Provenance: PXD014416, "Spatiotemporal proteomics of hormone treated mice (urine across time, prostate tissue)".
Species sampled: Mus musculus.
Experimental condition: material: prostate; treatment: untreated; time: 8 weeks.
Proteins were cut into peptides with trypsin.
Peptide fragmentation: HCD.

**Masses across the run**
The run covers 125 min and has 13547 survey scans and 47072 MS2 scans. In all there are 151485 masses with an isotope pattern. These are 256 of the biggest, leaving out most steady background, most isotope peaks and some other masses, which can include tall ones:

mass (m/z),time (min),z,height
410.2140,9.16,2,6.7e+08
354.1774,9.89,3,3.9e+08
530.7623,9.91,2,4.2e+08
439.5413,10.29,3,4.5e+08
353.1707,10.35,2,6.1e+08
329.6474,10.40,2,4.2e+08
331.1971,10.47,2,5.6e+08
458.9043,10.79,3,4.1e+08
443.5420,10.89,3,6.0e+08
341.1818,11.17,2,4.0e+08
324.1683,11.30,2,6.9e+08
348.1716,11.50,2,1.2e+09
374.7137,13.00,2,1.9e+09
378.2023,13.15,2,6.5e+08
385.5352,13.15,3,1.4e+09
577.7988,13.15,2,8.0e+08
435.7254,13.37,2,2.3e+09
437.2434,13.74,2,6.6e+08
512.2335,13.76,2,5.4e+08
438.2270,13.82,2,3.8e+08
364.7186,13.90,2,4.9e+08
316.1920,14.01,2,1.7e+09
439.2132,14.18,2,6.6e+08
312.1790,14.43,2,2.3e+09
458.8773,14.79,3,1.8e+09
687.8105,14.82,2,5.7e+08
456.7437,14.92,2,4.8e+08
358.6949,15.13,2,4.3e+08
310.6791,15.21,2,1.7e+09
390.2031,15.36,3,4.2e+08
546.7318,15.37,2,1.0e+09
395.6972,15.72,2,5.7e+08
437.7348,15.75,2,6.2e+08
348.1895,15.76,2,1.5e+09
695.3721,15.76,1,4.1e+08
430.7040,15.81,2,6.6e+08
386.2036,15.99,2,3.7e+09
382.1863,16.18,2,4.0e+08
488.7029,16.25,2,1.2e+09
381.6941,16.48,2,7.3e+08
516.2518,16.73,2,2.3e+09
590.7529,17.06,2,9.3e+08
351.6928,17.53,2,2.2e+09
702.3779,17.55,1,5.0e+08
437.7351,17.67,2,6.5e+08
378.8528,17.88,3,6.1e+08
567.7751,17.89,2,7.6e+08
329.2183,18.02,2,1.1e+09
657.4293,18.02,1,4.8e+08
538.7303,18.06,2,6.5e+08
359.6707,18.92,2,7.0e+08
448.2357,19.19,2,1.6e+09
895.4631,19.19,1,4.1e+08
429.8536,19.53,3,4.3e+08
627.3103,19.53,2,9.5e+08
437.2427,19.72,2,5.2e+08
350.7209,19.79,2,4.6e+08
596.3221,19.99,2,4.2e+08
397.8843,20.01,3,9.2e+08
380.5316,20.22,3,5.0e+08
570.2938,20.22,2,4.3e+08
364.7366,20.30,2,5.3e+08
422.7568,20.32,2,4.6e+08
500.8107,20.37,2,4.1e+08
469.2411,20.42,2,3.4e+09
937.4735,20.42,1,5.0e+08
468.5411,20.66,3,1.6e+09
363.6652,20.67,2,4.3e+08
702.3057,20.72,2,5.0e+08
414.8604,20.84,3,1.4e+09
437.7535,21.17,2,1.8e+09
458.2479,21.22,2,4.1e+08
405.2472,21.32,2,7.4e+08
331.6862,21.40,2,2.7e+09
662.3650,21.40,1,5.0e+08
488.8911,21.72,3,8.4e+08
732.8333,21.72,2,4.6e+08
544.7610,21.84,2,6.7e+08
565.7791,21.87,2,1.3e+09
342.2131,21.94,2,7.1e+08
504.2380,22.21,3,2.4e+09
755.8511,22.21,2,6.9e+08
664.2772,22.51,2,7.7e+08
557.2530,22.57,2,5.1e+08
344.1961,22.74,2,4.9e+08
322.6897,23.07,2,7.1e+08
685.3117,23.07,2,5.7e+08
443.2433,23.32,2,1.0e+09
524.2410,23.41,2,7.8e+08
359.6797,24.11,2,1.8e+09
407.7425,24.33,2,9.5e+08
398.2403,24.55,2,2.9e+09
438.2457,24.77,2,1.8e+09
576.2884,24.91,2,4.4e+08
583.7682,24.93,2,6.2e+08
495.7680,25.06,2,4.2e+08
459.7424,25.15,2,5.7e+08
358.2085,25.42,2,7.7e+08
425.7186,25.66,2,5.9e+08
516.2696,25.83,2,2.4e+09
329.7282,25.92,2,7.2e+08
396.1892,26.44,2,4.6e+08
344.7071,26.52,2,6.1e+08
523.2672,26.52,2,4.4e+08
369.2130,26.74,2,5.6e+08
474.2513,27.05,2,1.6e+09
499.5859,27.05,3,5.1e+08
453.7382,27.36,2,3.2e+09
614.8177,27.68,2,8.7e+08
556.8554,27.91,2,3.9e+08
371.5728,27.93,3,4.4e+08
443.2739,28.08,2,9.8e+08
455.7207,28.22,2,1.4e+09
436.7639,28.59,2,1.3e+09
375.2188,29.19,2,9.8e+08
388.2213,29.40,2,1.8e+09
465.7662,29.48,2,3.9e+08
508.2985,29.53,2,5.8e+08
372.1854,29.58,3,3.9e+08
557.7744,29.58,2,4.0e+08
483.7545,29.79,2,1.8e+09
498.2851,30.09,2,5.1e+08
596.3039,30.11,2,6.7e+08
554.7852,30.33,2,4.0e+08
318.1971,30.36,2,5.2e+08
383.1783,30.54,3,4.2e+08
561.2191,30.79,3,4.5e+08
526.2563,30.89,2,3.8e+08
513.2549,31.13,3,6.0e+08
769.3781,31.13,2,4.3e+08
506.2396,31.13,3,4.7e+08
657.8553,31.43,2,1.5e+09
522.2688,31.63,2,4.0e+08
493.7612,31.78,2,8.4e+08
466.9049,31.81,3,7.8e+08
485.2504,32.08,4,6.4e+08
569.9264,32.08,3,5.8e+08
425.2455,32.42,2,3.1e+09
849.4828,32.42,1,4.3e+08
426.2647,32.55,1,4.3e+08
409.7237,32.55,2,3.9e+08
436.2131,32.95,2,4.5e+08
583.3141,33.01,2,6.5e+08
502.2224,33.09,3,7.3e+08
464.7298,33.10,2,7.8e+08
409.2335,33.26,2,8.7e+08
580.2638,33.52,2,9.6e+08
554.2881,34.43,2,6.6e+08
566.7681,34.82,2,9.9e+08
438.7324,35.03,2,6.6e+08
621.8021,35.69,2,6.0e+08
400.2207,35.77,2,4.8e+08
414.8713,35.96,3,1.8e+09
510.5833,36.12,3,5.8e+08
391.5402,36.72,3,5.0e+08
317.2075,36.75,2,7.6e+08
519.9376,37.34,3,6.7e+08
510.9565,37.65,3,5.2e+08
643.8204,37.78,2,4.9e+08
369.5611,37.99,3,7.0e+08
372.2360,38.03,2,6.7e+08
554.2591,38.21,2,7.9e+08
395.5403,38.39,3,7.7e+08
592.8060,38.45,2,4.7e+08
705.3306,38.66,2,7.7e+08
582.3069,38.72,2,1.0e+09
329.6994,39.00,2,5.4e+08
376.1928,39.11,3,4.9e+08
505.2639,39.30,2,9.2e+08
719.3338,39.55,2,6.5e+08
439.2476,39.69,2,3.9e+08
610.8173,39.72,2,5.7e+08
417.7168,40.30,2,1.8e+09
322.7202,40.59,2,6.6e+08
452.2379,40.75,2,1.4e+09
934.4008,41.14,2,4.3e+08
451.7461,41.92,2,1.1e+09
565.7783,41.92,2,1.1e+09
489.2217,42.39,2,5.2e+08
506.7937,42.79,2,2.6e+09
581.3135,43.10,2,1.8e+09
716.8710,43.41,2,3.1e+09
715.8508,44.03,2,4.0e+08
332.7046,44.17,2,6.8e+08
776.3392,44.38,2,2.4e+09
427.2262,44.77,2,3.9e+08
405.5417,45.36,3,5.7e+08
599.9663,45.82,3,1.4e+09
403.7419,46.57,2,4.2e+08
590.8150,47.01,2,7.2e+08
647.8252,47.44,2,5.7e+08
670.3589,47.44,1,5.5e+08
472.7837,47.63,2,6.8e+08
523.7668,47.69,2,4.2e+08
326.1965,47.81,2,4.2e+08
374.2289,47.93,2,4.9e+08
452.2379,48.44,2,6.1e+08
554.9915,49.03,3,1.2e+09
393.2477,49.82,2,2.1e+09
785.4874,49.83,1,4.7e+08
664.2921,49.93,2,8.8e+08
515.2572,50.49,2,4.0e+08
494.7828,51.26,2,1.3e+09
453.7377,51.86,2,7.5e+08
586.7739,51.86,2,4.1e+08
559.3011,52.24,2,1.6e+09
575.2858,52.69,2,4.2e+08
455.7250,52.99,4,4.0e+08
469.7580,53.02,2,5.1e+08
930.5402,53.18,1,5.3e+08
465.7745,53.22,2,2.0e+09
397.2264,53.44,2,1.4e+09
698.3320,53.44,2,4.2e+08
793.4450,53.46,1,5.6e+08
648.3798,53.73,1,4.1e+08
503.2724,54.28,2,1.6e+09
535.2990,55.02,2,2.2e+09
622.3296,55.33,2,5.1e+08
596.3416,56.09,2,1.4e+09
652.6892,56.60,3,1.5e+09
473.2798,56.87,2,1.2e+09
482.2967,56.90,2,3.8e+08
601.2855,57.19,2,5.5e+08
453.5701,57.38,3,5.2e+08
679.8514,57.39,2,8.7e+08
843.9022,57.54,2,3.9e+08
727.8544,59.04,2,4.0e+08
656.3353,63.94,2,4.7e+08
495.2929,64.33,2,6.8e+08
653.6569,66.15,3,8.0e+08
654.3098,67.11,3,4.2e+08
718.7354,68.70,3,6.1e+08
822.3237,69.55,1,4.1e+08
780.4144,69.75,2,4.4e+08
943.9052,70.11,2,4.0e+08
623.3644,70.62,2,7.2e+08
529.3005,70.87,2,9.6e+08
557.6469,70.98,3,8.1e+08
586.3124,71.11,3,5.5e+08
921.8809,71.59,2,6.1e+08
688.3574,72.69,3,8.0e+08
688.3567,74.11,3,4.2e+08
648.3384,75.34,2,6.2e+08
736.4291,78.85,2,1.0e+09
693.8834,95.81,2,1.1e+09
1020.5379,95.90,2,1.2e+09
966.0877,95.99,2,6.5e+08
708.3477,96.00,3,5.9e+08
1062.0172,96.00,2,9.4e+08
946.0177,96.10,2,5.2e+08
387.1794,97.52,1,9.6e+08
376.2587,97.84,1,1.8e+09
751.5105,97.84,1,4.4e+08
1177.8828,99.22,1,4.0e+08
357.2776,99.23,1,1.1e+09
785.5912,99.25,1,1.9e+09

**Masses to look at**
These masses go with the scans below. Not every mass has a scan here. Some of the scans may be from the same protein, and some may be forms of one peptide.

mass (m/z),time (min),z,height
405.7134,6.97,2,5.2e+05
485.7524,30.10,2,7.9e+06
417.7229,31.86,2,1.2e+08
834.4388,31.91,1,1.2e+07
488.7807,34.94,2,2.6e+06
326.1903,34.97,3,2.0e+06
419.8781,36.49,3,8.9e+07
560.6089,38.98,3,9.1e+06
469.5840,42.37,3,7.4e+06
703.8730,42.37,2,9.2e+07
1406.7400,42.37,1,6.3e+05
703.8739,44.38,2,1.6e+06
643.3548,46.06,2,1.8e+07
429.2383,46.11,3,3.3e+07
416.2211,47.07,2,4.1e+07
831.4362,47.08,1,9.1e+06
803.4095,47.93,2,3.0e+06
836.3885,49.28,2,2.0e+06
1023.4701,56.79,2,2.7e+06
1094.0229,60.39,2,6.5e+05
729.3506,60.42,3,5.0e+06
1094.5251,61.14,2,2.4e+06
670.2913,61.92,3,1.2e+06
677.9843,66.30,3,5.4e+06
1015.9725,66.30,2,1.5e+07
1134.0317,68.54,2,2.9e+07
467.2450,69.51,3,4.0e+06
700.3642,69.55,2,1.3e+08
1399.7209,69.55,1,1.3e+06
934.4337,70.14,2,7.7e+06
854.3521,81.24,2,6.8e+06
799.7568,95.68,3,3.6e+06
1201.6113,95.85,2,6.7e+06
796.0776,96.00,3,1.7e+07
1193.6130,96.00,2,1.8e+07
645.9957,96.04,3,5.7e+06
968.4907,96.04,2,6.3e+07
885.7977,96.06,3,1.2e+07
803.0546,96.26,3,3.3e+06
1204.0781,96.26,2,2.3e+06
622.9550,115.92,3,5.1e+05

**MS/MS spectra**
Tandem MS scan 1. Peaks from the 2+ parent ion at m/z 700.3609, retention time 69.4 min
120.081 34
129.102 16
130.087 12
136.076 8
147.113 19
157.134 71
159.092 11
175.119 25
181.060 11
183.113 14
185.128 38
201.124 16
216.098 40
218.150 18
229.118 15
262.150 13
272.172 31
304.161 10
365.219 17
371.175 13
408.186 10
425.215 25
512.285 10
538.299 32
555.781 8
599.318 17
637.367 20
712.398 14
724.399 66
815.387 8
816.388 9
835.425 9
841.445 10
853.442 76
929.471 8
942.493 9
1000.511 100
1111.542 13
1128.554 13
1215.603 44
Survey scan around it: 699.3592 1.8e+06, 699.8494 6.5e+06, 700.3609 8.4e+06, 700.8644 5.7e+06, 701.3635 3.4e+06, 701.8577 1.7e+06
Fragment matches:
  175.119 y1
  262.150 y2
  425.215 y3
  538.299 y4
  637.367 y5
  724.399 y6
  853.442 y7
  1000.511 y8
  1215.603 y10
  185.128 b2
  408.186 y3-NH3
  835.425 y7-H2O
  1111.542 y9-NH3
  555.781 y9-H2O++
  157.134 a2
  183.113 int(LS-H2O)
  201.124 int(LS)
  216.098 int(SQ)
  120.081 immonium F
  136.076 immonium Y
Ranking: {"ALSQFESVIYSR": "firm, 99%"}
From: TRPM8 channel-associated factor 3 (Tcaf3, Q6QR59)

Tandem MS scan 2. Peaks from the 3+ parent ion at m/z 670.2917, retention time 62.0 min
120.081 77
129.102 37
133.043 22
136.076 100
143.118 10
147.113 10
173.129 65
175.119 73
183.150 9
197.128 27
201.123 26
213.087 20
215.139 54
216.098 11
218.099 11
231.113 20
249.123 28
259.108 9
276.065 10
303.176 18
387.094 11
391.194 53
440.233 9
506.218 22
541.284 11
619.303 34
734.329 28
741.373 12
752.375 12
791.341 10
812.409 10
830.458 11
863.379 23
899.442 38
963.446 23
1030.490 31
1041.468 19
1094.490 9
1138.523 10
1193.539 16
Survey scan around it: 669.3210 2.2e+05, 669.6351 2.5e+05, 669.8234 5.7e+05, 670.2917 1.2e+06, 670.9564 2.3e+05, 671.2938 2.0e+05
Fragment matches:
  175.119 y1
  303.176 y2
  440.233 y3
  541.284 y4
  963.446 y7
  1094.490 y8
  201.123 b2
  752.375 y6-CH4SO
  899.442 y7-CH4SO
  1030.490 y8-CH4SO
  173.129 a2
  216.098 int(SQ)
  276.065 int(DC[+57.0215])
  120.081 immonium F
  133.043 immonium C(cam)
  136.076 immonium Y
Ranking: {"LSQDC[+57.0215]FYMFQM[+15.9949]THQR at M+1": "firm, 98%"}
From: TRPM8 channel-associated factor 3 (Tcaf3, Q6QR59)

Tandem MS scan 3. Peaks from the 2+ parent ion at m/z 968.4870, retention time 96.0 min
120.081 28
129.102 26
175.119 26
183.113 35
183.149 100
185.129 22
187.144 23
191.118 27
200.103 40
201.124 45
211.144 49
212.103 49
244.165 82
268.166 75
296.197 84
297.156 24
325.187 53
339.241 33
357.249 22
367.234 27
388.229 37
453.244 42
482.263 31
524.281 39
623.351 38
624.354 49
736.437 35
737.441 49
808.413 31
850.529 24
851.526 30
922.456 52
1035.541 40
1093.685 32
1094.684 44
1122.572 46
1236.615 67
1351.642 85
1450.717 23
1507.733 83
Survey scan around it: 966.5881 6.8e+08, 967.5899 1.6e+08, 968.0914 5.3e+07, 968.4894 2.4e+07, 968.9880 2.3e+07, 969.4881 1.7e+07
Fragment matches:
  175.119 y1
  388.229 y4
  808.413 y7
  922.456 y8
  1035.541 y9
  1122.572 y10
  1236.615 y11
  1351.642 y12
  1450.717 y13
  1507.733 y14
  191.118 a2
  268.166 int(PLG)
  367.234 int(PLGV)
  482.263 int(PLGVD)
  120.081 immonium F
Ranking: {"AFPLGVDNSLNC[+57.0215]FLAAAR": "firm, 99%"}
From: TRPM8 channel-associated factor 3 (Tcaf3, Q6QR59)

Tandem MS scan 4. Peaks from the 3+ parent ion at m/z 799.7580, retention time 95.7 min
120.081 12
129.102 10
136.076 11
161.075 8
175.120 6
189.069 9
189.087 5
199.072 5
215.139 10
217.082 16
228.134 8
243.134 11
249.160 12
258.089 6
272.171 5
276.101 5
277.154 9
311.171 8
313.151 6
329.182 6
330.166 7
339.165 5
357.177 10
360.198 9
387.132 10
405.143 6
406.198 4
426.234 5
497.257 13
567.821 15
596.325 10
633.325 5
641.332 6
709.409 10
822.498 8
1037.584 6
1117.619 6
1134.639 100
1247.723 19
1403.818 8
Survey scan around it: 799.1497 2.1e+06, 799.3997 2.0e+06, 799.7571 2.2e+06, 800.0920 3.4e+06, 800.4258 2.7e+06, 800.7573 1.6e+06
Fragment matches:
  175.120 y1
  360.198 y3
  497.257 y4
  596.325 y5
  709.409 y6
  822.498 y7
  1037.584 y9
  1134.639 y10
  567.821 y10++
  1247.723 y11
  1403.818 y13
  189.069 b2
  276.101 b3
  405.143 b4
  1117.619 y10-NH3
  258.089 b3-H2O
  387.132 b4-H2O
  161.075 a2
  189.087 int(SE-CO)
  199.072 int(SE-H2O)
  215.139 int(EI-CO)
  217.082 int(SE)
  228.134 int(AGV)
  243.134 int(EI)
  249.160 int(IY-CO)
  277.154 int(IY)
  311.171 int(SQL-H2O)
  313.151 int(PSQ)
  329.182 int(SQL)
  330.166 int(SEI)
  357.177 int(EAGV)
  406.198 int(EIY)
  426.234 int(IPSQ)
  136.076 immonium Y
Ranking: {"GMSEIYIEAGVIPSQLLVHGQR": "firm, 99%"}
From: TRPM8 channel-associated factor 3 (Tcaf3, Q6QR59)

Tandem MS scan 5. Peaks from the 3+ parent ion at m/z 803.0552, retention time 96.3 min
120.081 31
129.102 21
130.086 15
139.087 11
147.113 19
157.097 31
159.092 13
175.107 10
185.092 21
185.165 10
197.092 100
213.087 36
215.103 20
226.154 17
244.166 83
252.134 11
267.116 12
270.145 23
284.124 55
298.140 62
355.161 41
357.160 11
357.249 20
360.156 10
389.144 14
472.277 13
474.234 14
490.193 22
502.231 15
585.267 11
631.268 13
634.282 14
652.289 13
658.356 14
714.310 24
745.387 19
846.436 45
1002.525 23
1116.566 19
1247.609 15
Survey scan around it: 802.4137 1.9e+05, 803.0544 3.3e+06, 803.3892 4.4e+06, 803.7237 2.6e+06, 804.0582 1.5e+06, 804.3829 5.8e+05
Fragment matches:
  147.113 y1
  244.166 y2
  357.249 y3
  472.277 y4
  658.356 y5
  745.387 y6
  846.436 y7
  1002.525 y9
  1116.566 y10
  1247.609 y11
  215.103 b2
  129.102 y1-H2O
  130.086 y1-NH3
  226.154 y2-H2O
  197.092 b2-H2O
  298.140 b3-H2O
  652.289 b7-H2O
  157.097 int(GV)
  185.092 int(PD-CO)
  213.087 int(PD)
  284.124 int(PDA)
  355.161 int(PDAA)
  389.144 int(SWD)
  474.234 int(VTSW)
  490.193 int(TSWD)
  502.231 int(SWDL)
  631.268 int(PDAAFE)
  120.081 immonium F
  159.092 immonium W
Ranking: {"[+42.0106]-ATTPDAAFETLMNGVTSWDLPK": "firm, 99%"}
From: TRPM8 channel-associated factor 3 (Tcaf3, Q6QR59)

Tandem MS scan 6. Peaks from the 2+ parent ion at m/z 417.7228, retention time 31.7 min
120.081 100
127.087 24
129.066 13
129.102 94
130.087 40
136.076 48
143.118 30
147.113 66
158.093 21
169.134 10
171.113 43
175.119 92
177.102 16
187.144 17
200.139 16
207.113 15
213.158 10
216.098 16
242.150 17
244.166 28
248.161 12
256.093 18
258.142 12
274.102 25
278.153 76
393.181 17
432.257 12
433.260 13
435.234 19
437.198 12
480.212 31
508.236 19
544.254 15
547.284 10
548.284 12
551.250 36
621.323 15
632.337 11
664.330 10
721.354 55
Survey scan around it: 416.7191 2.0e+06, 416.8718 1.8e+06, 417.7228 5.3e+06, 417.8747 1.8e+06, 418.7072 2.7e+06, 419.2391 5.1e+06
Fragment matches:
  147.113 y1
  278.153 y2
  393.181 y3
  480.212 y4
  551.250 y5
  664.330 y6
  721.354 y7
  171.113 b2
  129.102 y1-H2O
  130.087 y1-NH3
  143.118 a2
  242.150 int(GLA)
  256.093 int(ASD-H2O)
  274.102 int(ASD)
Ranking: {"IGLASDMK": "firm, 99%"}
From: TRPM8 channel-associated factor 3 (Tcaf3, Q6QR59)

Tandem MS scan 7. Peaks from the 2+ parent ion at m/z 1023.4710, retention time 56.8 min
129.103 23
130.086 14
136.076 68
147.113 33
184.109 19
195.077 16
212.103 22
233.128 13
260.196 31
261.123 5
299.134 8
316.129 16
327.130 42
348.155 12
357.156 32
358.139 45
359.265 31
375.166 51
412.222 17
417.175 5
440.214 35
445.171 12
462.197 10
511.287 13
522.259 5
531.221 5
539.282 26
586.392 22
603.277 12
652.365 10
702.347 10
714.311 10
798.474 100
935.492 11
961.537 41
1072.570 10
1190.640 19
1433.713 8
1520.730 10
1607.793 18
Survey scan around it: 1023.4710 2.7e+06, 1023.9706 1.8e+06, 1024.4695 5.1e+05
Fragment matches:
  147.113 y1
  260.196 y2
  359.265 y3
  586.392 y5
  798.474 y7
  961.537 y8
  1190.640 y10
  212.103 b2
  375.166 b3
  462.197 b4
  129.103 y1-H2O
  130.086 y1-NH3
  1072.570 y9-NH3
  1433.713 y12-CH4SO
  195.077 b2-NH3
  357.156 b3-H2O
  358.139 b3-NH3
  445.171 b4-NH3
  531.221 b5-H2O
  184.109 a2
  233.128 int(PY-CO)
  261.123 int(PY)
  327.130 int(PDN)
  348.155 int(PYS)
  440.214 int(PDNI)
  539.282 int(PDNIV)
  652.365 int(PDNIVL)
  136.076 immonium Y
Ranking: {"NPYSSC[+57.0215]M[+15.9949]TQYPDNIVLK": "firm, 99%"}
From: TRPM8 channel-associated factor 3 (Tcaf3, Q6QR59)

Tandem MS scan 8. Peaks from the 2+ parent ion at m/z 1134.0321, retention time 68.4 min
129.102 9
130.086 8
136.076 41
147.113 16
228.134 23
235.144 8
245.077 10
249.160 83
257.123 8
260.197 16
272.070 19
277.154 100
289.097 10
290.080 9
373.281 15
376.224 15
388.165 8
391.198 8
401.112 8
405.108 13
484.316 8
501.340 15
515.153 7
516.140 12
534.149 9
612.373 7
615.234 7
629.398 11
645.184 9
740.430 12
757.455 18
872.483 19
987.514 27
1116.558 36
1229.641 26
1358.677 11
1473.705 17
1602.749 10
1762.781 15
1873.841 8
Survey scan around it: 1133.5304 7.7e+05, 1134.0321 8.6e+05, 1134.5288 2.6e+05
Fragment matches:
  147.113 y1
  260.197 y2
  373.281 y3
  501.340 y4
  629.398 y5
  757.455 y6
  872.483 y7
  987.514 y8
  1116.558 y9
  1229.641 y10
  1358.677 y11
  1473.705 y12
  1602.749 y13
  1762.781 y14
  277.154 b2
  376.224 b3
  129.102 y1-H2O
  130.086 y1-NH3
  484.316 y4-NH3
  612.373 y5-NH3
  740.430 y6-NH3
  249.160 a2
  228.134 int(VQ)
  245.077 int(ED)
  257.123 int(QQ)
  272.070 int(C[+57.0215]E-H2O)
  289.097 int(QC[+57.0215])
  290.080 int(C[+57.0215]E)
  388.165 int(VQC[+57.0215])
  391.198 int(YVQ)
  405.108 int(C[+57.0215]ED)
  534.149 int(C[+57.0215]EDE)
  136.076 immonium Y
Ranking: {"LYVQC[+57.0215]EDELEDDQQQLLK at M+1": "firm, 99%"}
From: TRPM8 channel-associated factor 3 (Tcaf3, Q6QR59)

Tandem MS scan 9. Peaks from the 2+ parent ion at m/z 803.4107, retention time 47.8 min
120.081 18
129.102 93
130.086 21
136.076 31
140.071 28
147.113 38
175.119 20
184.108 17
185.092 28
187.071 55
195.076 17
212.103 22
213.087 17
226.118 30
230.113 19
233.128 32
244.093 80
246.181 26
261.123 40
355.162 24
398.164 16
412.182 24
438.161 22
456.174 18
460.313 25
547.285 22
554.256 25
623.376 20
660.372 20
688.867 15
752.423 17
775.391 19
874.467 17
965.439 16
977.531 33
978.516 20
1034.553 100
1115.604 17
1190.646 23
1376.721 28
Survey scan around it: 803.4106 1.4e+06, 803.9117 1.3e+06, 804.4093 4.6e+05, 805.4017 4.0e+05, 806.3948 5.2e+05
Fragment matches:
  147.113 y1
  246.181 y2
  460.313 y4
  623.376 y5
  752.423 y6
  977.531 y8
  1034.553 y9
  1190.646 y11
  1376.721 y13
  230.113 b2
  129.102 y1-H2O
  130.086 y1-NH3
  1115.604 y10-H2O
  212.103 b2-H2O
  213.087 b2-NH3
  398.164 b4-H2O
  456.174 b5-NH3
  554.256 b6-H2O
  965.439 b10-H2O
  187.071 int(GE)
  226.118 int(PQ)
  244.093 int(GEG)
  355.162 int(PQE)
  412.182 int(GPQE)
  136.076 immonium Y
Ranking: {"QTGEGVGPQEYTLVK": "firm, 99%"}
From: Leucine--tRNA ligase, cytoplasmic (Lars1, Q8BMJ2)

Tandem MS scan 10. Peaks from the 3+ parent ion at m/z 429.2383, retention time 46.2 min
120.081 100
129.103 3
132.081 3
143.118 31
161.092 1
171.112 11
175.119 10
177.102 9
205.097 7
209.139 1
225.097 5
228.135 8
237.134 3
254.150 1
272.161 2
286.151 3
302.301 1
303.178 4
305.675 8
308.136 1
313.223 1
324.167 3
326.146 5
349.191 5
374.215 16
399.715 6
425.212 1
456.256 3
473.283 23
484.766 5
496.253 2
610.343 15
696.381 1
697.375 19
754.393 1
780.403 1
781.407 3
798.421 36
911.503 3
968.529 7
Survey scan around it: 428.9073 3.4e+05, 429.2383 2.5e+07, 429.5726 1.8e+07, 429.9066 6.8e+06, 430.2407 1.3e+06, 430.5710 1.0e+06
Fragment matches:
  175.119 y1
  303.178 y2
  374.215 y3
  473.283 y4
  610.343 y5
  305.675 y5++
  697.375 y6
  349.191 y6++
  798.421 y7
  399.715 y7++
  911.503 y8
  456.256 y8++
  968.529 y9
  484.766 y9++
  205.097 b2
  286.151 y2-NH3
  780.403 y7-H2O
  177.102 a2
  143.118 int(GL-CO)
  171.112 int(GL)
  209.139 int(HV-CO)
  225.097 int(SH)
  228.135 int(GLG)
  237.134 int(HV)
  254.150 int(GIT-H2O)
  272.161 int(GIT)
  308.136 int(TSH-H2O)
  324.167 int(SHV)
  326.146 int(TSH)
  425.212 int(TSHV)
  120.081 immonium F
Ranking: {"FGLGITSHVAQR": "firm, 99%"}
From: TRPM8 channel-associated factor 3 (Tcaf3, Q6QR59)

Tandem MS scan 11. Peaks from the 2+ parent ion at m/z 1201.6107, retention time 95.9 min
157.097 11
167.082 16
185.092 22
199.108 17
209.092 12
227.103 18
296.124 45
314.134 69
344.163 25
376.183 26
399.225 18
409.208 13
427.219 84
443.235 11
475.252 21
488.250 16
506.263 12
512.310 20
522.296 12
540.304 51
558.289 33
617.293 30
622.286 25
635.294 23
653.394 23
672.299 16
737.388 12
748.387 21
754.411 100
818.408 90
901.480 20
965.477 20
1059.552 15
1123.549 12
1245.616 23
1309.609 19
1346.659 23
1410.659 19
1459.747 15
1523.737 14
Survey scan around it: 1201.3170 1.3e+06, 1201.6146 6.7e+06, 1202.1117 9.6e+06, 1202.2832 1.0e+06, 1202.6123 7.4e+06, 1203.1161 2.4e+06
Fragment matches:
  376.183 y3
  475.252 y4
  622.286 y5
  818.408 y7
  965.477 y8
  1123.549 y10
  1309.609 y12
  1410.659 y13
  1523.737 y14
  227.103 b2
  558.289 y5-CH4SO
  754.411 y7-CH4SO
  901.480 y8-CH4SO
  1059.552 y10-CH4SO
  1245.616 y12-CH4SO
  1346.659 y13-CH4SO
  1459.747 y14-CH4SO
  209.092 b2-H2O
  506.263 b5-H2O
  748.387 b7-H2O
  199.108 a2
  296.124 int(PSE-H2O)
  314.134 int(PSE)
  344.163 int(PVM[+15.9949])
  427.219 int(IPSE)
  443.235 int(PVM[+15.9949]V)
  540.304 int(PSELL)
  672.299 int(PVM[+15.9949]VND)
Ranking: {"EPIPSELLLTGESAFPVM[+15.9949]VNDK": "good, 90%"}
From: TRPM8 channel-associated factor 3 (Tcaf3, Q6QR59)

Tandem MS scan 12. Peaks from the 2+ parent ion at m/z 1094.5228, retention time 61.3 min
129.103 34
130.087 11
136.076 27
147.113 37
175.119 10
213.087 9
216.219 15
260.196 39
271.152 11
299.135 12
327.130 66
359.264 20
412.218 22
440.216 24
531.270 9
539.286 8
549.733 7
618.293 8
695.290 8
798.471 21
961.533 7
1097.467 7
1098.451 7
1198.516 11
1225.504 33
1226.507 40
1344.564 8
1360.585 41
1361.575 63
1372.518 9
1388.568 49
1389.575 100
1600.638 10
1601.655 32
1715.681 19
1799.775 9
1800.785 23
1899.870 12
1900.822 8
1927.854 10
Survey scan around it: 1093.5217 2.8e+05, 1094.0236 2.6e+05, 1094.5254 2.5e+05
Fragment matches:
  147.113 y1
  260.196 y2
  359.264 y3
  798.471 y7
  961.533 y8
  271.152 b2
  531.270 b4
  618.293 b5
  1225.504 b10
  1388.568 b11
  1600.638 b13
  129.103 y1-H2O
  130.087 y1-NH3
  327.130 int(PDN)
  440.216 int(PDNI)
  136.076 immonium Y
  1226.507 b10 M+1
  1389.575 b11 M+1
Ranking: {"RNPYSSC[+57.0215]MTQYPDNIVLK at M+2": "fair, 65%", "RNPYSSC[+57.0215]MTQ[+0.9840]YPDNIVLK at M+1": "speculative, 30%"}
From: TRPM8 channel-associated factor 3 (Tcaf3, Q6QR59)

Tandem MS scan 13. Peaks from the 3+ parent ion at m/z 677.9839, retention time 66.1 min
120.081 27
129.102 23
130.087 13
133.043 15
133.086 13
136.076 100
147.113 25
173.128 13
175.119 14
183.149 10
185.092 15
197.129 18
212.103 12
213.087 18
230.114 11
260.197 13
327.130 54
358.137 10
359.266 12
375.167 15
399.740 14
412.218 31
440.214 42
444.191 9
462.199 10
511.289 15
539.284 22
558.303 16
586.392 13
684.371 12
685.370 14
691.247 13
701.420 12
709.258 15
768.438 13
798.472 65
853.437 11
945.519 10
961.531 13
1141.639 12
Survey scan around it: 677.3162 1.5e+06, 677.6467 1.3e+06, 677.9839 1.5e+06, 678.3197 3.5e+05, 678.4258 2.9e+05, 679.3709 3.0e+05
Fragment matches:
  147.113 y1
  260.197 y2
  359.266 y3
  586.392 y5
  701.420 y6
  798.472 y7
  399.740 y7++
  961.531 y8
  212.103 b2
  375.167 b3
  462.199 b4
  709.258 b6
  129.102 y1-H2O
  130.087 y1-NH3
  358.137 b3-NH3
  444.191 b4-H2O
  691.247 b6-H2O
  185.092 int(PD-CO)
  213.087 int(PD)
  230.114 int(TQ)
  327.130 int(PDN)
  440.214 int(PDNI)
  539.284 int(PDNIV)
  133.043 immonium C(cam)
  136.076 immonium Y
Ranking: {"NPYSSC[+57.0215]MTQYPDNIVLK at M+2": "firm, 98%"}
From: TRPM8 channel-associated factor 3 (Tcaf3, Q6QR59)

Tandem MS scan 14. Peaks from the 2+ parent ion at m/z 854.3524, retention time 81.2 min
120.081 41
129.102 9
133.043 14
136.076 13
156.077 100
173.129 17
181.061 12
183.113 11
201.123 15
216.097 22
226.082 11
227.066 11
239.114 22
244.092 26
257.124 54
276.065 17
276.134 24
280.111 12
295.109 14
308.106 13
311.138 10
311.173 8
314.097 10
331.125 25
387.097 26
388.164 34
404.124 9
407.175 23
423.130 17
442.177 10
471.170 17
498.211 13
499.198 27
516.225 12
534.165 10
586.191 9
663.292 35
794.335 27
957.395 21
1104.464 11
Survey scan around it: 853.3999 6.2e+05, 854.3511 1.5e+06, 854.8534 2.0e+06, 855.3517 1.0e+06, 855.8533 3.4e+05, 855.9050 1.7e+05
Fragment matches:
  156.077 y1
  257.124 y2
  388.164 y3
  516.225 y4
  663.292 y5
  794.335 y6
  957.395 y7
  1104.464 y8
  201.123 b2
  239.114 y2-H2O
  498.211 y4-H2O
  499.198 y4-NH3
  183.113 b2-H2O
  311.173 b3-H2O
  173.129 a2
  216.097 int(SQ)
  244.092 int(QD)
  276.065 int(DC[+57.0215])
  276.134 int(FQ)
  280.111 int(C[+57.0215]F-CO)
  295.109 int(YM)
  308.106 int(C[+57.0215]F)
  311.138 int(FY)
  331.125 int(SQD)
  404.124 int(QDC[+57.0215])
  407.175 int(MFQ)
  423.130 int(DC[+57.0215]F)
  442.177 int(FYM)
  471.170 int(C[+57.0215]FY)
  120.081 immonium F
  133.043 immonium C(cam)
  136.076 immonium Y
Ranking: {"LSQDC[+57.0215]FYMFQMTH": "firm, 99%"}
From: TRPM8 channel-associated factor 3 (Tcaf3, Q6QR59)

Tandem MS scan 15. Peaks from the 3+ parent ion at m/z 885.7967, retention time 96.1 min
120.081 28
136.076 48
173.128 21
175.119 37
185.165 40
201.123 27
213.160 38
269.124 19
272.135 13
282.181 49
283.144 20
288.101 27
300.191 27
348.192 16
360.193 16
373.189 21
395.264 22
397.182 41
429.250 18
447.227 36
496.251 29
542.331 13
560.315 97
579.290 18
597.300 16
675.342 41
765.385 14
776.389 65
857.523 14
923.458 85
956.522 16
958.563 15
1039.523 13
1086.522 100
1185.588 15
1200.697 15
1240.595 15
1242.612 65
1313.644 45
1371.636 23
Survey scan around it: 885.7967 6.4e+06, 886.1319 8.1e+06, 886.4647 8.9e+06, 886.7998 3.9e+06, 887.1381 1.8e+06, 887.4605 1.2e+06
Fragment matches:
  175.119 y1
  447.227 y4
  560.315 y5
  675.342 y6
  776.389 y7
  923.458 y8
  1086.522 y9
  1185.588 y10
  1242.612 y11
  1313.644 y12
  213.160 b2
  300.191 b3
  956.522 b9
  272.135 y2-NH3
  1039.523 y20-H2O++
  282.181 b3-H2O
  395.264 b4-H2O
  542.331 b5-H2O
  185.165 a2
  173.128 int(LS-CO)
  201.123 int(LS)
  269.124 int(PGN)
  348.192 int(SIF)
  397.182 int(PGNQ)
  496.251 int(PGNQV)
  597.300 int(PGNQVT)
  120.081 immonium F
  136.076 immonium Y
Ranking: {"VLSIFPGNQVTSVAGVYFTDISANR": "firm, 99%"}
From: TRPM8 channel-associated factor 3 (Tcaf3, Q6QR59)

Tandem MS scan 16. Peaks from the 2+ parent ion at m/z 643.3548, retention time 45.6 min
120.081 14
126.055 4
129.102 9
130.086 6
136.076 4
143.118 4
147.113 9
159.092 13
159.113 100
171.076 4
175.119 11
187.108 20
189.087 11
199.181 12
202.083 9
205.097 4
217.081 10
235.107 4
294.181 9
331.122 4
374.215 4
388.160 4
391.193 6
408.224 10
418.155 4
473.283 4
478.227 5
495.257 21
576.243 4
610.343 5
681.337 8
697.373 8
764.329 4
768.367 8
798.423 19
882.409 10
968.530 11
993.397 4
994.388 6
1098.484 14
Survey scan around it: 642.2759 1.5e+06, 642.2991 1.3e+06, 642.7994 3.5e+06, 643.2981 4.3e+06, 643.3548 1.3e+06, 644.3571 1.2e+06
The same neutral mass as scan 10, at another charge. Recurring here: that scan's b2, y1, y3, y4, y5, y6, y7 and y9.
Fragment matches:
  175.119 y1
  374.215 y3
  473.283 y4
  610.343 y5
  697.373 y6
  798.423 y7
  968.530 y9
  205.097 b2
  120.081 immonium F
Ranking: {"FGLGITSHVAQR": "firm, 99%"}
From: TRPM8 channel-associated factor 3 (Tcaf3, Q6QR59)

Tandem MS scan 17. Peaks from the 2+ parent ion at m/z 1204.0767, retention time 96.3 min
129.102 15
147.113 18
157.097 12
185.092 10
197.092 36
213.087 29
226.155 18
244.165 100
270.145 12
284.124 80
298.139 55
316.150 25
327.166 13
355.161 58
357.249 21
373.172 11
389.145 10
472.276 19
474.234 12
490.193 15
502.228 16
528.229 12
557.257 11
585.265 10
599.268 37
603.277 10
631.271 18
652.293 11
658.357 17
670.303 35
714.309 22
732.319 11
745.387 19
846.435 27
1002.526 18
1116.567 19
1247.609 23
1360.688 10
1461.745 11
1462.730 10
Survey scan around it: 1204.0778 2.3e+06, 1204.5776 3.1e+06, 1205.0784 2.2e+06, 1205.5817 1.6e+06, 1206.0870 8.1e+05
Same neutral mass as scan 5, in a different charge state and at about the same time. The peaks in common include that scan's y3, y4, y5, y6, y7, y9, y10 and y11.
Fragment matches:
  147.113 y1
  244.165 y2
  357.249 y3
  472.276 y4
  658.357 y5
  745.387 y6
  846.435 y7
  1002.526 y9
  1116.567 y10
  1247.609 y11
  1360.688 y12
  1461.745 y13
  316.150 b3
  528.229 b5
  599.268 b6
  670.303 b7
  129.102 y1-H2O
  226.155 y2-H2O
  197.092 b2-H2O
  298.139 b3-H2O
  652.293 b7-H2O
  157.097 int(GV)
  185.092 int(PD-CO)
  213.087 int(PD)
  284.124 int(PDA)
  355.161 int(PDAA)
  389.145 int(SWD)
  474.234 int(VTSW)
  490.193 int(TSWD)
  502.228 int(SWDL)
  631.271 int(PDAAFE)
Ranking: {"[+42.0106]-ATTPDAAFETLMNGVTSWDLPK": "firm, 99%"}
From: TRPM8 channel-associated factor 3 (Tcaf3, Q6QR59)

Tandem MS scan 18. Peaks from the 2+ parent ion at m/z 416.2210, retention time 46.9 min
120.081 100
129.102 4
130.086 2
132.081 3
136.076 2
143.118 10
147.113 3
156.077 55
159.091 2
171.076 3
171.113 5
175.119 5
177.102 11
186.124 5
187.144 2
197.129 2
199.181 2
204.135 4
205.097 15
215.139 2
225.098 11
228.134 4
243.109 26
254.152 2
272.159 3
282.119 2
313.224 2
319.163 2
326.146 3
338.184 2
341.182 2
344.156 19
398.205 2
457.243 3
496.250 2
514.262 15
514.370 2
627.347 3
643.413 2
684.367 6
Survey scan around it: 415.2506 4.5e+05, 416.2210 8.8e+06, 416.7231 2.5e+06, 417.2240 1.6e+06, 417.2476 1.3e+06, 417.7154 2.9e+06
Compared with scan 10, this peptide measures about 454.27 Da lighter. The peaks in common include that scan's b2. Moved by the same mass: scan 10's y5 to 156.077 (y1 here), y6 to 243.109 (y2 here), y7 to 344.156 (y3 here), y8 to 457.243 (y4 here), y9 to 514.262 (y5 here).
Fragment matches:
  156.077 y1
  243.109 y2
  344.156 y3
  457.243 y4
  514.262 y5
  627.347 y6
  684.367 y7
  205.097 b2
  225.098 y2-H2O
  326.146 y3-H2O
  496.250 y5-H2O
  177.102 a2
  143.118 int(GL-CO)
  171.113 int(GL)
  187.144 int(IT-CO)
  197.129 int(IT-H2O)
  215.139 int(IT)
  228.134 int(GLG)
  254.152 int(GIT-H2O)
  272.159 int(GIT)
  120.081 immonium F
Ranking: {"FGLGITSH": "firm, 99%"}
From: TRPM8 channel-associated factor 3 (Tcaf3, Q6QR59)

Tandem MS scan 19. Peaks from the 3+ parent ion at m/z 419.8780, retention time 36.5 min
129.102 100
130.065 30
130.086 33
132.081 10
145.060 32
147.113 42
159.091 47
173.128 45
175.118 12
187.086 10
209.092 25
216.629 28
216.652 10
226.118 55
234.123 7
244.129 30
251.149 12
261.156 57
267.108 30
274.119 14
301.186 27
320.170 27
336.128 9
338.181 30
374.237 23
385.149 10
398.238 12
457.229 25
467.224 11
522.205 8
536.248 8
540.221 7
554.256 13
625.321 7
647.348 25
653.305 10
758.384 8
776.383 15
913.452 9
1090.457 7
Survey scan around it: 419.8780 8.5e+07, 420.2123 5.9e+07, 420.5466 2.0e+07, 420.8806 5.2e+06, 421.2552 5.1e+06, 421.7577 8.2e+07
Fragment matches:
  147.113 y1
  261.156 y2
  374.237 y3
  647.348 y5
  776.383 y6
  913.452 y7
  457.229 y7++
  145.060 b2
  129.102 y1-H2O
  130.086 y1-NH3
  244.129 y2-NH3
  758.384 y6-H2O
  320.170 int(SLH-H2O)
  338.181 int(SLH)
  467.224 int(SLHE)
  540.221 int(HESW)
  159.091 immonium W
Ranking: {"GSSLHESWLNK": "firm, 99%"}
From: TRPM8 channel-associated factor 3 (Tcaf3, Q6QR59)

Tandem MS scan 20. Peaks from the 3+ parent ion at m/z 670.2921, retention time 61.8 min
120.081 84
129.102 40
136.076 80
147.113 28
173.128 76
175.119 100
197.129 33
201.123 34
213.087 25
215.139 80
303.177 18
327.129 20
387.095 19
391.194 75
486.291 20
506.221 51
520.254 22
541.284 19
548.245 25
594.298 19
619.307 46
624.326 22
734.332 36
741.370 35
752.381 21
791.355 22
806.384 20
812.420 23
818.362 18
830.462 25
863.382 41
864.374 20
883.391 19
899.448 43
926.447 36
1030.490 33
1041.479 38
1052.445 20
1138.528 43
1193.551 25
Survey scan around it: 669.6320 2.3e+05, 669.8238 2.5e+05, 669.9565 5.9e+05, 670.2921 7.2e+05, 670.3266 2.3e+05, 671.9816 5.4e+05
Fragment matches:
  175.119 y1
  303.177 y2
  541.284 y4
  201.123 b2
  1030.490 y8-CH4SO
  1193.551 y9-CH4SO
  173.128 a2
  120.081 immonium F
  136.076 immonium Y
Ranking: {"LSQDC[+57.0215]FYM[+15.9949]FQMTHQR at M+1": "speculative, 25%", "LSQDC[+57.0215]FYMFQM[+15.9949]THQR at M+1": "speculative, 15%"}
From: TRPM8 channel-associated factor 3 (Tcaf3, Q6QR59), if the peptide is right

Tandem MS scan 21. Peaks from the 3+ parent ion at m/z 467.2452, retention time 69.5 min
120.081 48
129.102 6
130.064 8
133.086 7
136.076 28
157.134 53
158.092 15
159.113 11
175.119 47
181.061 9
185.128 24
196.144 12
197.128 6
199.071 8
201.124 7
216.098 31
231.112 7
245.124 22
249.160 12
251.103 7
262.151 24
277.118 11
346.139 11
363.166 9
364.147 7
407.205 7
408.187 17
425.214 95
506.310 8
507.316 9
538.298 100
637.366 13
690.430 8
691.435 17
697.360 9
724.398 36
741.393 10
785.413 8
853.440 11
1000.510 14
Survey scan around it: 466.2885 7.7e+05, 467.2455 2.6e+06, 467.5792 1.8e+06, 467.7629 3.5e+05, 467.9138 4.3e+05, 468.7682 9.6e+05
The same neutral mass as scan 1, in a different charge state and at about the same time. Recurring here: scan 1's y1, y2, y3, y4, y5, y6, y7 and y8.
Fragment matches:
  175.119 y1
  262.151 y2
  425.214 y3
  538.298 y4
  637.366 y5
  724.398 y6
  853.440 y7
  1000.510 y8
  185.128 b2
  158.092 y1-NH3
  245.124 y2-NH3
  407.205 y3-H2O
  408.187 y3-NH3
  157.134 a2
  201.124 int(LS)
  216.098 int(SQ)
  251.103 int(YS)
  277.118 int(FE)
  363.166 int(SQF)
  120.081 immonium F
  136.076 immonium Y
Ranking: {"ALSQFESVIYSR": "firm, 99%"}
From: TRPM8 channel-associated factor 3 (Tcaf3, Q6QR59)

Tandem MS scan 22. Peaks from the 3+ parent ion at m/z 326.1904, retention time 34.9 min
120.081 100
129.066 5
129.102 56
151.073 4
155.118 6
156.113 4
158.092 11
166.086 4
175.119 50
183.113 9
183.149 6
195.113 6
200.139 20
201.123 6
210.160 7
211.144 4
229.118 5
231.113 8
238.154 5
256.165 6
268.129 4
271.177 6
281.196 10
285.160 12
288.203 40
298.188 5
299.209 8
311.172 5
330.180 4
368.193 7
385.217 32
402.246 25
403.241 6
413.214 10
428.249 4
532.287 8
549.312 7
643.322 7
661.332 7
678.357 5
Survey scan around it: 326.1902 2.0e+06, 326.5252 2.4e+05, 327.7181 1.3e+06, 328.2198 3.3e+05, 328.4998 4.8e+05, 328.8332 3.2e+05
Fragment matches:
  175.119 y1
  288.203 y2
  402.246 y3
  549.312 y4
  678.357 y5
  200.139 b2
  299.209 b3
  428.249 b4
  158.092 y1-NH3
  271.177 y2-NH3
  385.217 y3-NH3
  532.287 y4-NH3
  661.332 y5-NH3
  183.113 b2-NH3
  281.196 b3-H2O
  201.123 int(VE-CO)
  229.118 int(VE)
  120.081 immonium F
Ranking: {"AKVEFNIR": "firm, 99%"}
From: SERPINE1 mRNA-binding protein 1 (Serbp1, Q9CY58)

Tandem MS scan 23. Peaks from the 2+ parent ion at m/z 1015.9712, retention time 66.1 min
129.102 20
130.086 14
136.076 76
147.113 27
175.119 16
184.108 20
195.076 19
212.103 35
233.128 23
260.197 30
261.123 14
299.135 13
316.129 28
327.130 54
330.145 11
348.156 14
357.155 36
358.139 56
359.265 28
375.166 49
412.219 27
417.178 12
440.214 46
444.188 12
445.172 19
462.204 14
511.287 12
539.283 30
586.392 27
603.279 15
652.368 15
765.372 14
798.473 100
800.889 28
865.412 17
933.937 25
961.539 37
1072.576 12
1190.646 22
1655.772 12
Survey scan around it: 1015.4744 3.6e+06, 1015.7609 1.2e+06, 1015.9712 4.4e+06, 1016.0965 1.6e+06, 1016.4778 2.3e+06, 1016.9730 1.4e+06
Fragment matches:
  147.113 y1
  260.197 y2
  359.265 y3
  586.392 y5
  798.473 y7
  961.539 y8
  1190.646 y10
  1655.772 y14
  212.103 b2
  375.166 b3
  129.102 y1-H2O
  130.086 y1-NH3
  1072.576 y9-NH3
  195.076 b2-NH3
  357.155 b3-H2O
  358.139 b3-NH3
  444.188 b4-H2O
  445.172 b4-NH3
  184.108 a2
  233.128 int(PY-CO)
  261.123 int(PY)
  327.130 int(PDN)
  330.145 int(PYS-H2O)
  348.156 int(PYS)
  440.214 int(PDNI)
  539.283 int(PDNIV)
  652.368 int(PDNIVL)
  136.076 immonium Y
Ranking: {"NPYSSC[+57.0215]MTQYPDNIVLK at M+1": "firm, 99%"}
From: TRPM8 channel-associated factor 3 (Tcaf3, Q6QR59)

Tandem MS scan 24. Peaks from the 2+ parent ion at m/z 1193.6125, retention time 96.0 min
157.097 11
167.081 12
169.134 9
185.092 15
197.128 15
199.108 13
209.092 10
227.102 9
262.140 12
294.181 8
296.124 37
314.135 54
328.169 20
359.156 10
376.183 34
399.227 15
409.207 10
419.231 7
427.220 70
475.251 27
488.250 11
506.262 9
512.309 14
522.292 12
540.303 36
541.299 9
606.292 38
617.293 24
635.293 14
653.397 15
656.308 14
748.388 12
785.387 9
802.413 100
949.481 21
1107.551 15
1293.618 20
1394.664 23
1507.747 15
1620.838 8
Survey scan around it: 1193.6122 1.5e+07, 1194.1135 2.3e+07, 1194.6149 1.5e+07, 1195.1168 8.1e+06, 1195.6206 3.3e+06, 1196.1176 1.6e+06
Against scan 11, the neutral mass is about 16.00 Da lighter. Shared peaks include that scan's b2, y3 and y4. Shifted by that mass: scan 11's y5 to 606.292, y7 to 802.413, y8 to 949.481, y10 to 1107.551, y12 to 1293.618.
Fragment matches:
  262.140 y2
  376.183 y3
  475.251 y4
  606.292 y5
  802.413 y7
  949.481 y8
  1107.551 y10
  1293.618 y12
  1394.664 y13
  1507.747 y14
  1620.838 y15
  227.102 b2
  359.156 y3-NH3
  785.387 y7-NH3
  209.092 b2-H2O
  419.231 b4-H2O
  506.262 b5-H2O
  748.388 b7-H2O
  199.108 a2
  157.097 int(PS-CO)
  167.081 int(PS-H2O)
  169.134 int(PV-CO)
  185.092 int(PS)
  197.128 int(PV)
  296.124 int(PSE-H2O)
  314.135 int(PSE)
  328.169 int(PVM)
  427.220 int(IPSE)
  540.303 int(PSELL)
  656.308 int(PVMVND)
Ranking: {"EPIPSELLLTGESAFPVMVNDK": "firm, 99%"}
From: TRPM8 channel-associated factor 3 (Tcaf3, Q6QR59)

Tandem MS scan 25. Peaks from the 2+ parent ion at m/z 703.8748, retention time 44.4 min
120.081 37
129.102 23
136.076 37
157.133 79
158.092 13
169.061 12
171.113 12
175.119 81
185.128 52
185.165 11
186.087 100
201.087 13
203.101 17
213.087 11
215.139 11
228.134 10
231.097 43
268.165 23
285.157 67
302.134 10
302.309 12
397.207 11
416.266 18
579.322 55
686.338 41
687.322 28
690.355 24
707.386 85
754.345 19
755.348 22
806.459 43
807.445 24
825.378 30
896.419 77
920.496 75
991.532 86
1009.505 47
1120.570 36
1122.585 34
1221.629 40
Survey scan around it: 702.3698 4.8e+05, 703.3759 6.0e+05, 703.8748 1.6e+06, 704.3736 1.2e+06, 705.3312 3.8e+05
Fragment matches:
  175.119 y1
  754.345 y7
  825.378 y8
  896.419 y9
  1009.505 y10
  1122.585 y11
  186.087 b2
  285.157 b3
  169.061 b2-NH3
  158.092 a2
  136.076 immonium Y
Ranking: {"GQVLIAASSYGQGR": "firm, 98%"}
From: TRPM8 channel-associated factor 3 (Tcaf3, Q6QR59)
Likely co-fragmented peptide: ALTEANVQYAAVR (2+, m/z 703.38): b2 185.128, y5 579.322, y6 707.386, y8 920.496, y9 991.532, y10 1120.570

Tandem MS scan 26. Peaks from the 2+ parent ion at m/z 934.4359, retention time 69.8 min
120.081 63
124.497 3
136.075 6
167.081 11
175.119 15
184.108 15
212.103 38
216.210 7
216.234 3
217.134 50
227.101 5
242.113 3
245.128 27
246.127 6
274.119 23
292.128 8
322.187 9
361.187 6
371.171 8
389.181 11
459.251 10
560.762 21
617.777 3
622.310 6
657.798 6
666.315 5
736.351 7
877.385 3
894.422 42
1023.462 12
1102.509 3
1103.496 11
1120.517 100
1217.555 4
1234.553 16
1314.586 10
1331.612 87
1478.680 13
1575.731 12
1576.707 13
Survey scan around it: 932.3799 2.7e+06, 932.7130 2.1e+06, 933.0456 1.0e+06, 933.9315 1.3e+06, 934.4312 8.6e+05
Fragment matches:
  175.119 y1
  322.187 y2
  459.251 y3
  622.310 y4
  736.351 y5
  894.422 y7
  1023.462 y8
  1120.517 y9
  560.762 y9++
  1234.553 y10
  617.777 y10++
  1331.612 y11
  666.315 y11++
  1478.680 y12
  1575.731 y13
  292.128 b3
  389.181 b4
  877.385 y7-NH3
  1102.509 y9-H2O
  1103.496 y9-NH3
  1314.586 y11-NH3
  657.798 y11-NH3++
  274.119 b3-H2O
  371.171 b4-H2O
  361.187 a4
  184.108 int(PN-CO)
  212.103 int(PN)
  217.134 int(FP-CO)
  227.101 int(PE)
  245.128 int(FP)
  120.081 immonium F
  136.075 immonium Y
Ranking: {"GSFPFPNPEGTNYHFR at M+1": "firm, 99%"}
From: TRPM8 channel-associated factor 3 (Tcaf3, Q6QR59)

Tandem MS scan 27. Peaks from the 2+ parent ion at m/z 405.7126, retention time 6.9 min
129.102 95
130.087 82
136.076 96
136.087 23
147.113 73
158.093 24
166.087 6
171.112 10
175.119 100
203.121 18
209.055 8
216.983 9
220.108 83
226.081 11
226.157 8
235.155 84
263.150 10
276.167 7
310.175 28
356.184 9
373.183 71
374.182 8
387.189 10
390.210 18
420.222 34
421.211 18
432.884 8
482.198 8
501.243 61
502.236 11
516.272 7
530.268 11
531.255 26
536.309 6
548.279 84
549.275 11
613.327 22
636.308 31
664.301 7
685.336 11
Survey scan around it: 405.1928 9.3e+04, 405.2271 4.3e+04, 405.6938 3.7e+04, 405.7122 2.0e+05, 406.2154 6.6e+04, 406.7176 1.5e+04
Fragment matches:
  147.113 y1
  310.175 y2
  373.183 b4
  501.243 b5
  664.301 b6
  129.102 y1-H2O
  130.087 y1-NH3
  420.222 y3-H2O
  421.211 y3-NH3
  549.275 y5-NH3
  636.308 a6
  136.076 immonium Y
Ranking: {"MIAGQYK": "speculative, 35%"}
From: Coiled-coil domain-containing protein 63 (Ccdc63, Q8CDV6), if the peptide is right

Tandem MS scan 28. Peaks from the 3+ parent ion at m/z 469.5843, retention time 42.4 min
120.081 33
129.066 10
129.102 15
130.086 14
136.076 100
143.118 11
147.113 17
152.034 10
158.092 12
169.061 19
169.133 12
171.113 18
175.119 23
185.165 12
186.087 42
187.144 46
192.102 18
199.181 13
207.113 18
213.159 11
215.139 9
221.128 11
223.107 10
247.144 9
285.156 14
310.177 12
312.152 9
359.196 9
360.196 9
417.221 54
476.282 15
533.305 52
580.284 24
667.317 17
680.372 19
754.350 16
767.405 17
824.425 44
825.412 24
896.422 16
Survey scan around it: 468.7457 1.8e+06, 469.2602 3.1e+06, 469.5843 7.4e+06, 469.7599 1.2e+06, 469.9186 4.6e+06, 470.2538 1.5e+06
The same neutral mass as scan 25, at another charge, but 2 min earlier. Recurring here: that scan's b2, b3, y1, y7 and y9.
Fragment matches:
  175.119 y1
  360.196 y3
  417.221 y4
  580.284 y5
  667.317 y6
  754.350 y7
  896.422 y9
  186.087 b2
  285.156 b3
  169.061 b2-NH3
  158.092 a2
  185.165 int(VL-CO)
  213.159 int(VL)
  136.076 immonium Y
Ranking: {"GQVLIAASSYGQGR": "firm, 99%"}
From: TRPM8 channel-associated factor 3 (Tcaf3, Q6QR59)
Likely co-fragmented peptide: LGSFGSITR (2+, m/z 469.26): b2 171.113, y4 476.282, y5 533.305, y6 680.372, y7 767.405, y8 824.425

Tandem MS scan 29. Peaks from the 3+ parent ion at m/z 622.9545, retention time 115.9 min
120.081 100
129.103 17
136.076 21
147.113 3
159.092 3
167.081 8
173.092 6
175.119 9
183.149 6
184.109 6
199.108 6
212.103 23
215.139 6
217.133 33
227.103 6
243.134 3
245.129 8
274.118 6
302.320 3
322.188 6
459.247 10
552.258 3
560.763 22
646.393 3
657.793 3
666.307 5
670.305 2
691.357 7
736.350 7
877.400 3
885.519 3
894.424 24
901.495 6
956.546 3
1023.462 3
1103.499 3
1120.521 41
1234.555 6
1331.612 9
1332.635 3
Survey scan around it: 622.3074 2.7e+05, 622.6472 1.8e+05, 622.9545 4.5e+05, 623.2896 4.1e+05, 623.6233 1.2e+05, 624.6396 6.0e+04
Fragment matches:
  175.119 y1
  322.188 y2
  459.247 y3
  736.350 y5
  894.424 y7
  1023.462 y8
  1120.521 y9
  560.763 y9++
  1234.555 y10
  1331.612 y11
  666.307 y11++
  877.400 y7-NH3
  1103.499 y9-NH3
  552.258 y9-NH3++
  657.793 y11-NH3++
  274.118 b3-H2O
  184.109 int(PN-CO)
  199.108 int(PE-CO)
  212.103 int(PN)
  217.133 int(FP-CO)
  227.103 int(PE)
  245.129 int(FP)
  120.081 immonium F
  136.076 immonium Y
Ranking: {"GSFPFPNPEGTNYHFR": "firm, 99%"}
From: TRPM8 channel-associated factor 3 (Tcaf3, Q6QR59)

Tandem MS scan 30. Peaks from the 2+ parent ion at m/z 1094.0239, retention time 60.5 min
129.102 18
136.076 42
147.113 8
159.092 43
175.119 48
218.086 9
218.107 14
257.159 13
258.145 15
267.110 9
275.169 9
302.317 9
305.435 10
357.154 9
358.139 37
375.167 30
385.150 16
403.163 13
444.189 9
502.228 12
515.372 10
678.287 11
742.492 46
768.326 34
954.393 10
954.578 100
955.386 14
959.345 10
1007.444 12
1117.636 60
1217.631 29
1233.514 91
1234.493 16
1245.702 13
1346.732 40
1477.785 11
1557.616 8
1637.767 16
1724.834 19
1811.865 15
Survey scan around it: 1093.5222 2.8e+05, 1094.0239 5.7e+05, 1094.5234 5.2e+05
Fragment matches:
  175.119 y1
  515.372 y4
  742.492 y6
  954.578 y8
  1117.636 y9
  1245.702 y10
  1346.732 y11
  1477.785 y12
  1724.834 y14
  1811.865 y15
  375.167 b3
  357.154 b3-H2O
  358.139 b3-NH3
  444.189 b4-H2O
  136.076 immonium Y
Ranking: {"NPYSSC[+57.0215]MTQYPDNIVLKR at M+1": "firm, 99%"}
From: TRPM8 channel-associated factor 3 (Tcaf3, Q6QR59)

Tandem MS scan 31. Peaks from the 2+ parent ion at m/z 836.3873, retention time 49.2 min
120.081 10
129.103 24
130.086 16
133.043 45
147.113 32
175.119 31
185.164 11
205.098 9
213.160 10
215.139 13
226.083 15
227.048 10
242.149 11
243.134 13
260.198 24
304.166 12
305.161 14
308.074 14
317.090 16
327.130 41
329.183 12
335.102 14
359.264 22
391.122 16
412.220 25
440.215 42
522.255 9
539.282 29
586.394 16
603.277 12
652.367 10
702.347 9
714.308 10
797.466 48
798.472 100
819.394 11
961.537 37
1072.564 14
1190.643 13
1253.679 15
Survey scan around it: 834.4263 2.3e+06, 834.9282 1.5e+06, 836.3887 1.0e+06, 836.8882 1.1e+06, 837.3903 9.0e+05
Compared with scan 7, the neutral mass is about 374.17 Da lighter. The peaks in common include scan 7's y1, y2, y3, y5, y7, y8 and y10.
Fragment matches:
  147.113 y1
  260.198 y2
  359.264 y3
  586.394 y5
  798.472 y7
  961.537 y8
  1190.643 y10
  335.102 b3
  129.103 y1-H2O
  130.086 y1-NH3
  1072.564 y9-NH3
  317.090 b3-H2O
  327.130 int(PDN)
  440.215 int(PDNI)
  539.282 int(PDNIV)
  652.367 int(PDNIVL)
  133.043 immonium C(cam)
Ranking: {"SSC[+57.0215]M[+15.9949]TQYPDNIVLK": "firm, 99%"}
From: TRPM8 channel-associated factor 3 (Tcaf3, Q6QR59)

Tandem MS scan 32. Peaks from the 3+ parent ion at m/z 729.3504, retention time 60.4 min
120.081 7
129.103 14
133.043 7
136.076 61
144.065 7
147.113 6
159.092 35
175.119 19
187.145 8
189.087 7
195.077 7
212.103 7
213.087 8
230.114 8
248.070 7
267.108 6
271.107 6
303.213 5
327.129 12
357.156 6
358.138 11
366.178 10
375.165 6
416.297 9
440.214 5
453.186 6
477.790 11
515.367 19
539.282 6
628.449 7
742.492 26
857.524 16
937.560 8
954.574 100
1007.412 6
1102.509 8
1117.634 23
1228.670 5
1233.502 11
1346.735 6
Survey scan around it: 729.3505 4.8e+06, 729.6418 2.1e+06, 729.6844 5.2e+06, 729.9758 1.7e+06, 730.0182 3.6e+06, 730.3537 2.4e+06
Fragment matches:
  175.119 y1
  303.213 y2
  416.297 y3
  515.367 y4
  628.449 y5
  742.492 y6
  857.524 y7
  954.574 y8
  477.790 y8++
  1117.634 y9
  1346.735 y11
  212.103 b2
  375.165 b3
  1228.670 y10-NH3
  195.077 b2-NH3
  357.156 b3-H2O
  358.138 b3-NH3
  213.087 int(PD)
  230.114 int(TQ)
  248.070 int(SC[+57.0215])
  327.129 int(PDN)
  440.214 int(PDNI)
  539.282 int(PDNIV)
  133.043 immonium C(cam)
  136.076 immonium Y
Ranking: {"NPYSSC[+57.0215]MTQYPDNIVLKR": "firm, 99%"}
From: TRPM8 channel-associated factor 3 (Tcaf3, Q6QR59)

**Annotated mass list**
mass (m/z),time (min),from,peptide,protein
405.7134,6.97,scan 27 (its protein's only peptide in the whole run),MIAGQYK (only a guess),"Ccdc63, if the peptide is right (rests on one peptide)"
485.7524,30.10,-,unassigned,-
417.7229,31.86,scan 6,IGLASDMK,Tcaf3
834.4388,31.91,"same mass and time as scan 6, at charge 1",IGLASDMK,Tcaf3
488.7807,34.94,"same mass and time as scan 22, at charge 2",AKVEFNIR,Serbp1
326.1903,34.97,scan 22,AKVEFNIR,Serbp1
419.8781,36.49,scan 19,GSSLHESWLNK,Tcaf3
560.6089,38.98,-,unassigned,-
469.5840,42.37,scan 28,GQVLIAASSYGQGR,Tcaf3
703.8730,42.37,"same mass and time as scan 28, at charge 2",GQVLIAASSYGQGR,Tcaf3
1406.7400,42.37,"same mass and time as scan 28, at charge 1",GQVLIAASSYGQGR,Tcaf3
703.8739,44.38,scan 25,GQVLIAASSYGQGR,Tcaf3
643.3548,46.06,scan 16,FGLGITSHVAQR,Tcaf3
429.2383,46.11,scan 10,FGLGITSHVAQR,Tcaf3
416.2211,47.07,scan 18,FGLGITSH,Tcaf3
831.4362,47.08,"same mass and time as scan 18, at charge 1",FGLGITSH,Tcaf3
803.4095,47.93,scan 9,QTGEGVGPQEYTLVK,Lars1
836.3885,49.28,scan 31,SSC[+57.0215]M[+15.9949]TQYPDNIVLK,Tcaf3
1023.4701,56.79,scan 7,NPYSSC[+57.0215]M[+15.9949]TQYPDNIVLK,Tcaf3
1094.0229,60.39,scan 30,NPYSSC[+57.0215]MTQYPDNIVLKR at M+1,Tcaf3
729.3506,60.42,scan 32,NPYSSC[+57.0215]MTQYPDNIVLKR,Tcaf3
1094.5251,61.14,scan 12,RNPYSSC[+57.0215]MTQYPDNIVLK at M+2 (uncertain),Tcaf3
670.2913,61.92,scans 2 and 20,LSQDC[+57.0215]FYMFQM[+15.9949]THQR at M+1,Tcaf3
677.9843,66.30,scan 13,NPYSSC[+57.0215]MTQYPDNIVLK at M+2,Tcaf3
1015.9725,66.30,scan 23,NPYSSC[+57.0215]MTQYPDNIVLK at M+1,Tcaf3
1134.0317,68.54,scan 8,LYVQC[+57.0215]EDELEDDQQQLLK at M+1,Tcaf3
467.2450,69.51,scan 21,ALSQFESVIYSR,Tcaf3
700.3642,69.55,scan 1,ALSQFESVIYSR,Tcaf3
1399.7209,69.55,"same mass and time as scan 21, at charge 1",ALSQFESVIYSR,Tcaf3
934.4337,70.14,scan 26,GSFPFPNPEGTNYHFR at M+1,Tcaf3
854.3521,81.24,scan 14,LSQDC[+57.0215]FYMFQMTH,Tcaf3
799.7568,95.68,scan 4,GMSEIYIEAGVIPSQLLVHGQR,Tcaf3
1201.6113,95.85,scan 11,EPIPSELLLTGESAFPVM[+15.9949]VNDK,Tcaf3
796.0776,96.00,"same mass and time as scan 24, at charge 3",EPIPSELLLTGESAFPVMVNDK,Tcaf3
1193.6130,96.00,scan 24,EPIPSELLLTGESAFPVMVNDK,Tcaf3
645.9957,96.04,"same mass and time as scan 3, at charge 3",AFPLGVDNSLNC[+57.0215]FLAAAR,Tcaf3
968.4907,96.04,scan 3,AFPLGVDNSLNC[+57.0215]FLAAAR,Tcaf3
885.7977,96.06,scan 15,VLSIFPGNQVTSVAGVYFTDISANR,Tcaf3
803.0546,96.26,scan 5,[+42.0106]-ATTPDAAFETLMNGVTSWDLPK,Tcaf3
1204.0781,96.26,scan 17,[+42.0106]-ATTPDAAFETLMNGVTSWDLPK,Tcaf3
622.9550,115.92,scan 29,GSFPFPNPEGTNYHFR,Tcaf3

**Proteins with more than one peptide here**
- Scans 1, 2, 3, 4, 5, 6, 7, 8, 10, 11, 12, 13, 14, 15, 16, 17, 18, 19, 21, 23, 24, 25, 26, 28, 29, 30, 31 and 32: 19 peptides of TRPM8 channel-associated factor 3 (Tcaf3, Q6QR59). These scans cover residues 2-59, 167-191, 205-262, 301-308, 369-415 and 417-454 of its 914 residues. Scan 20 may belong here too.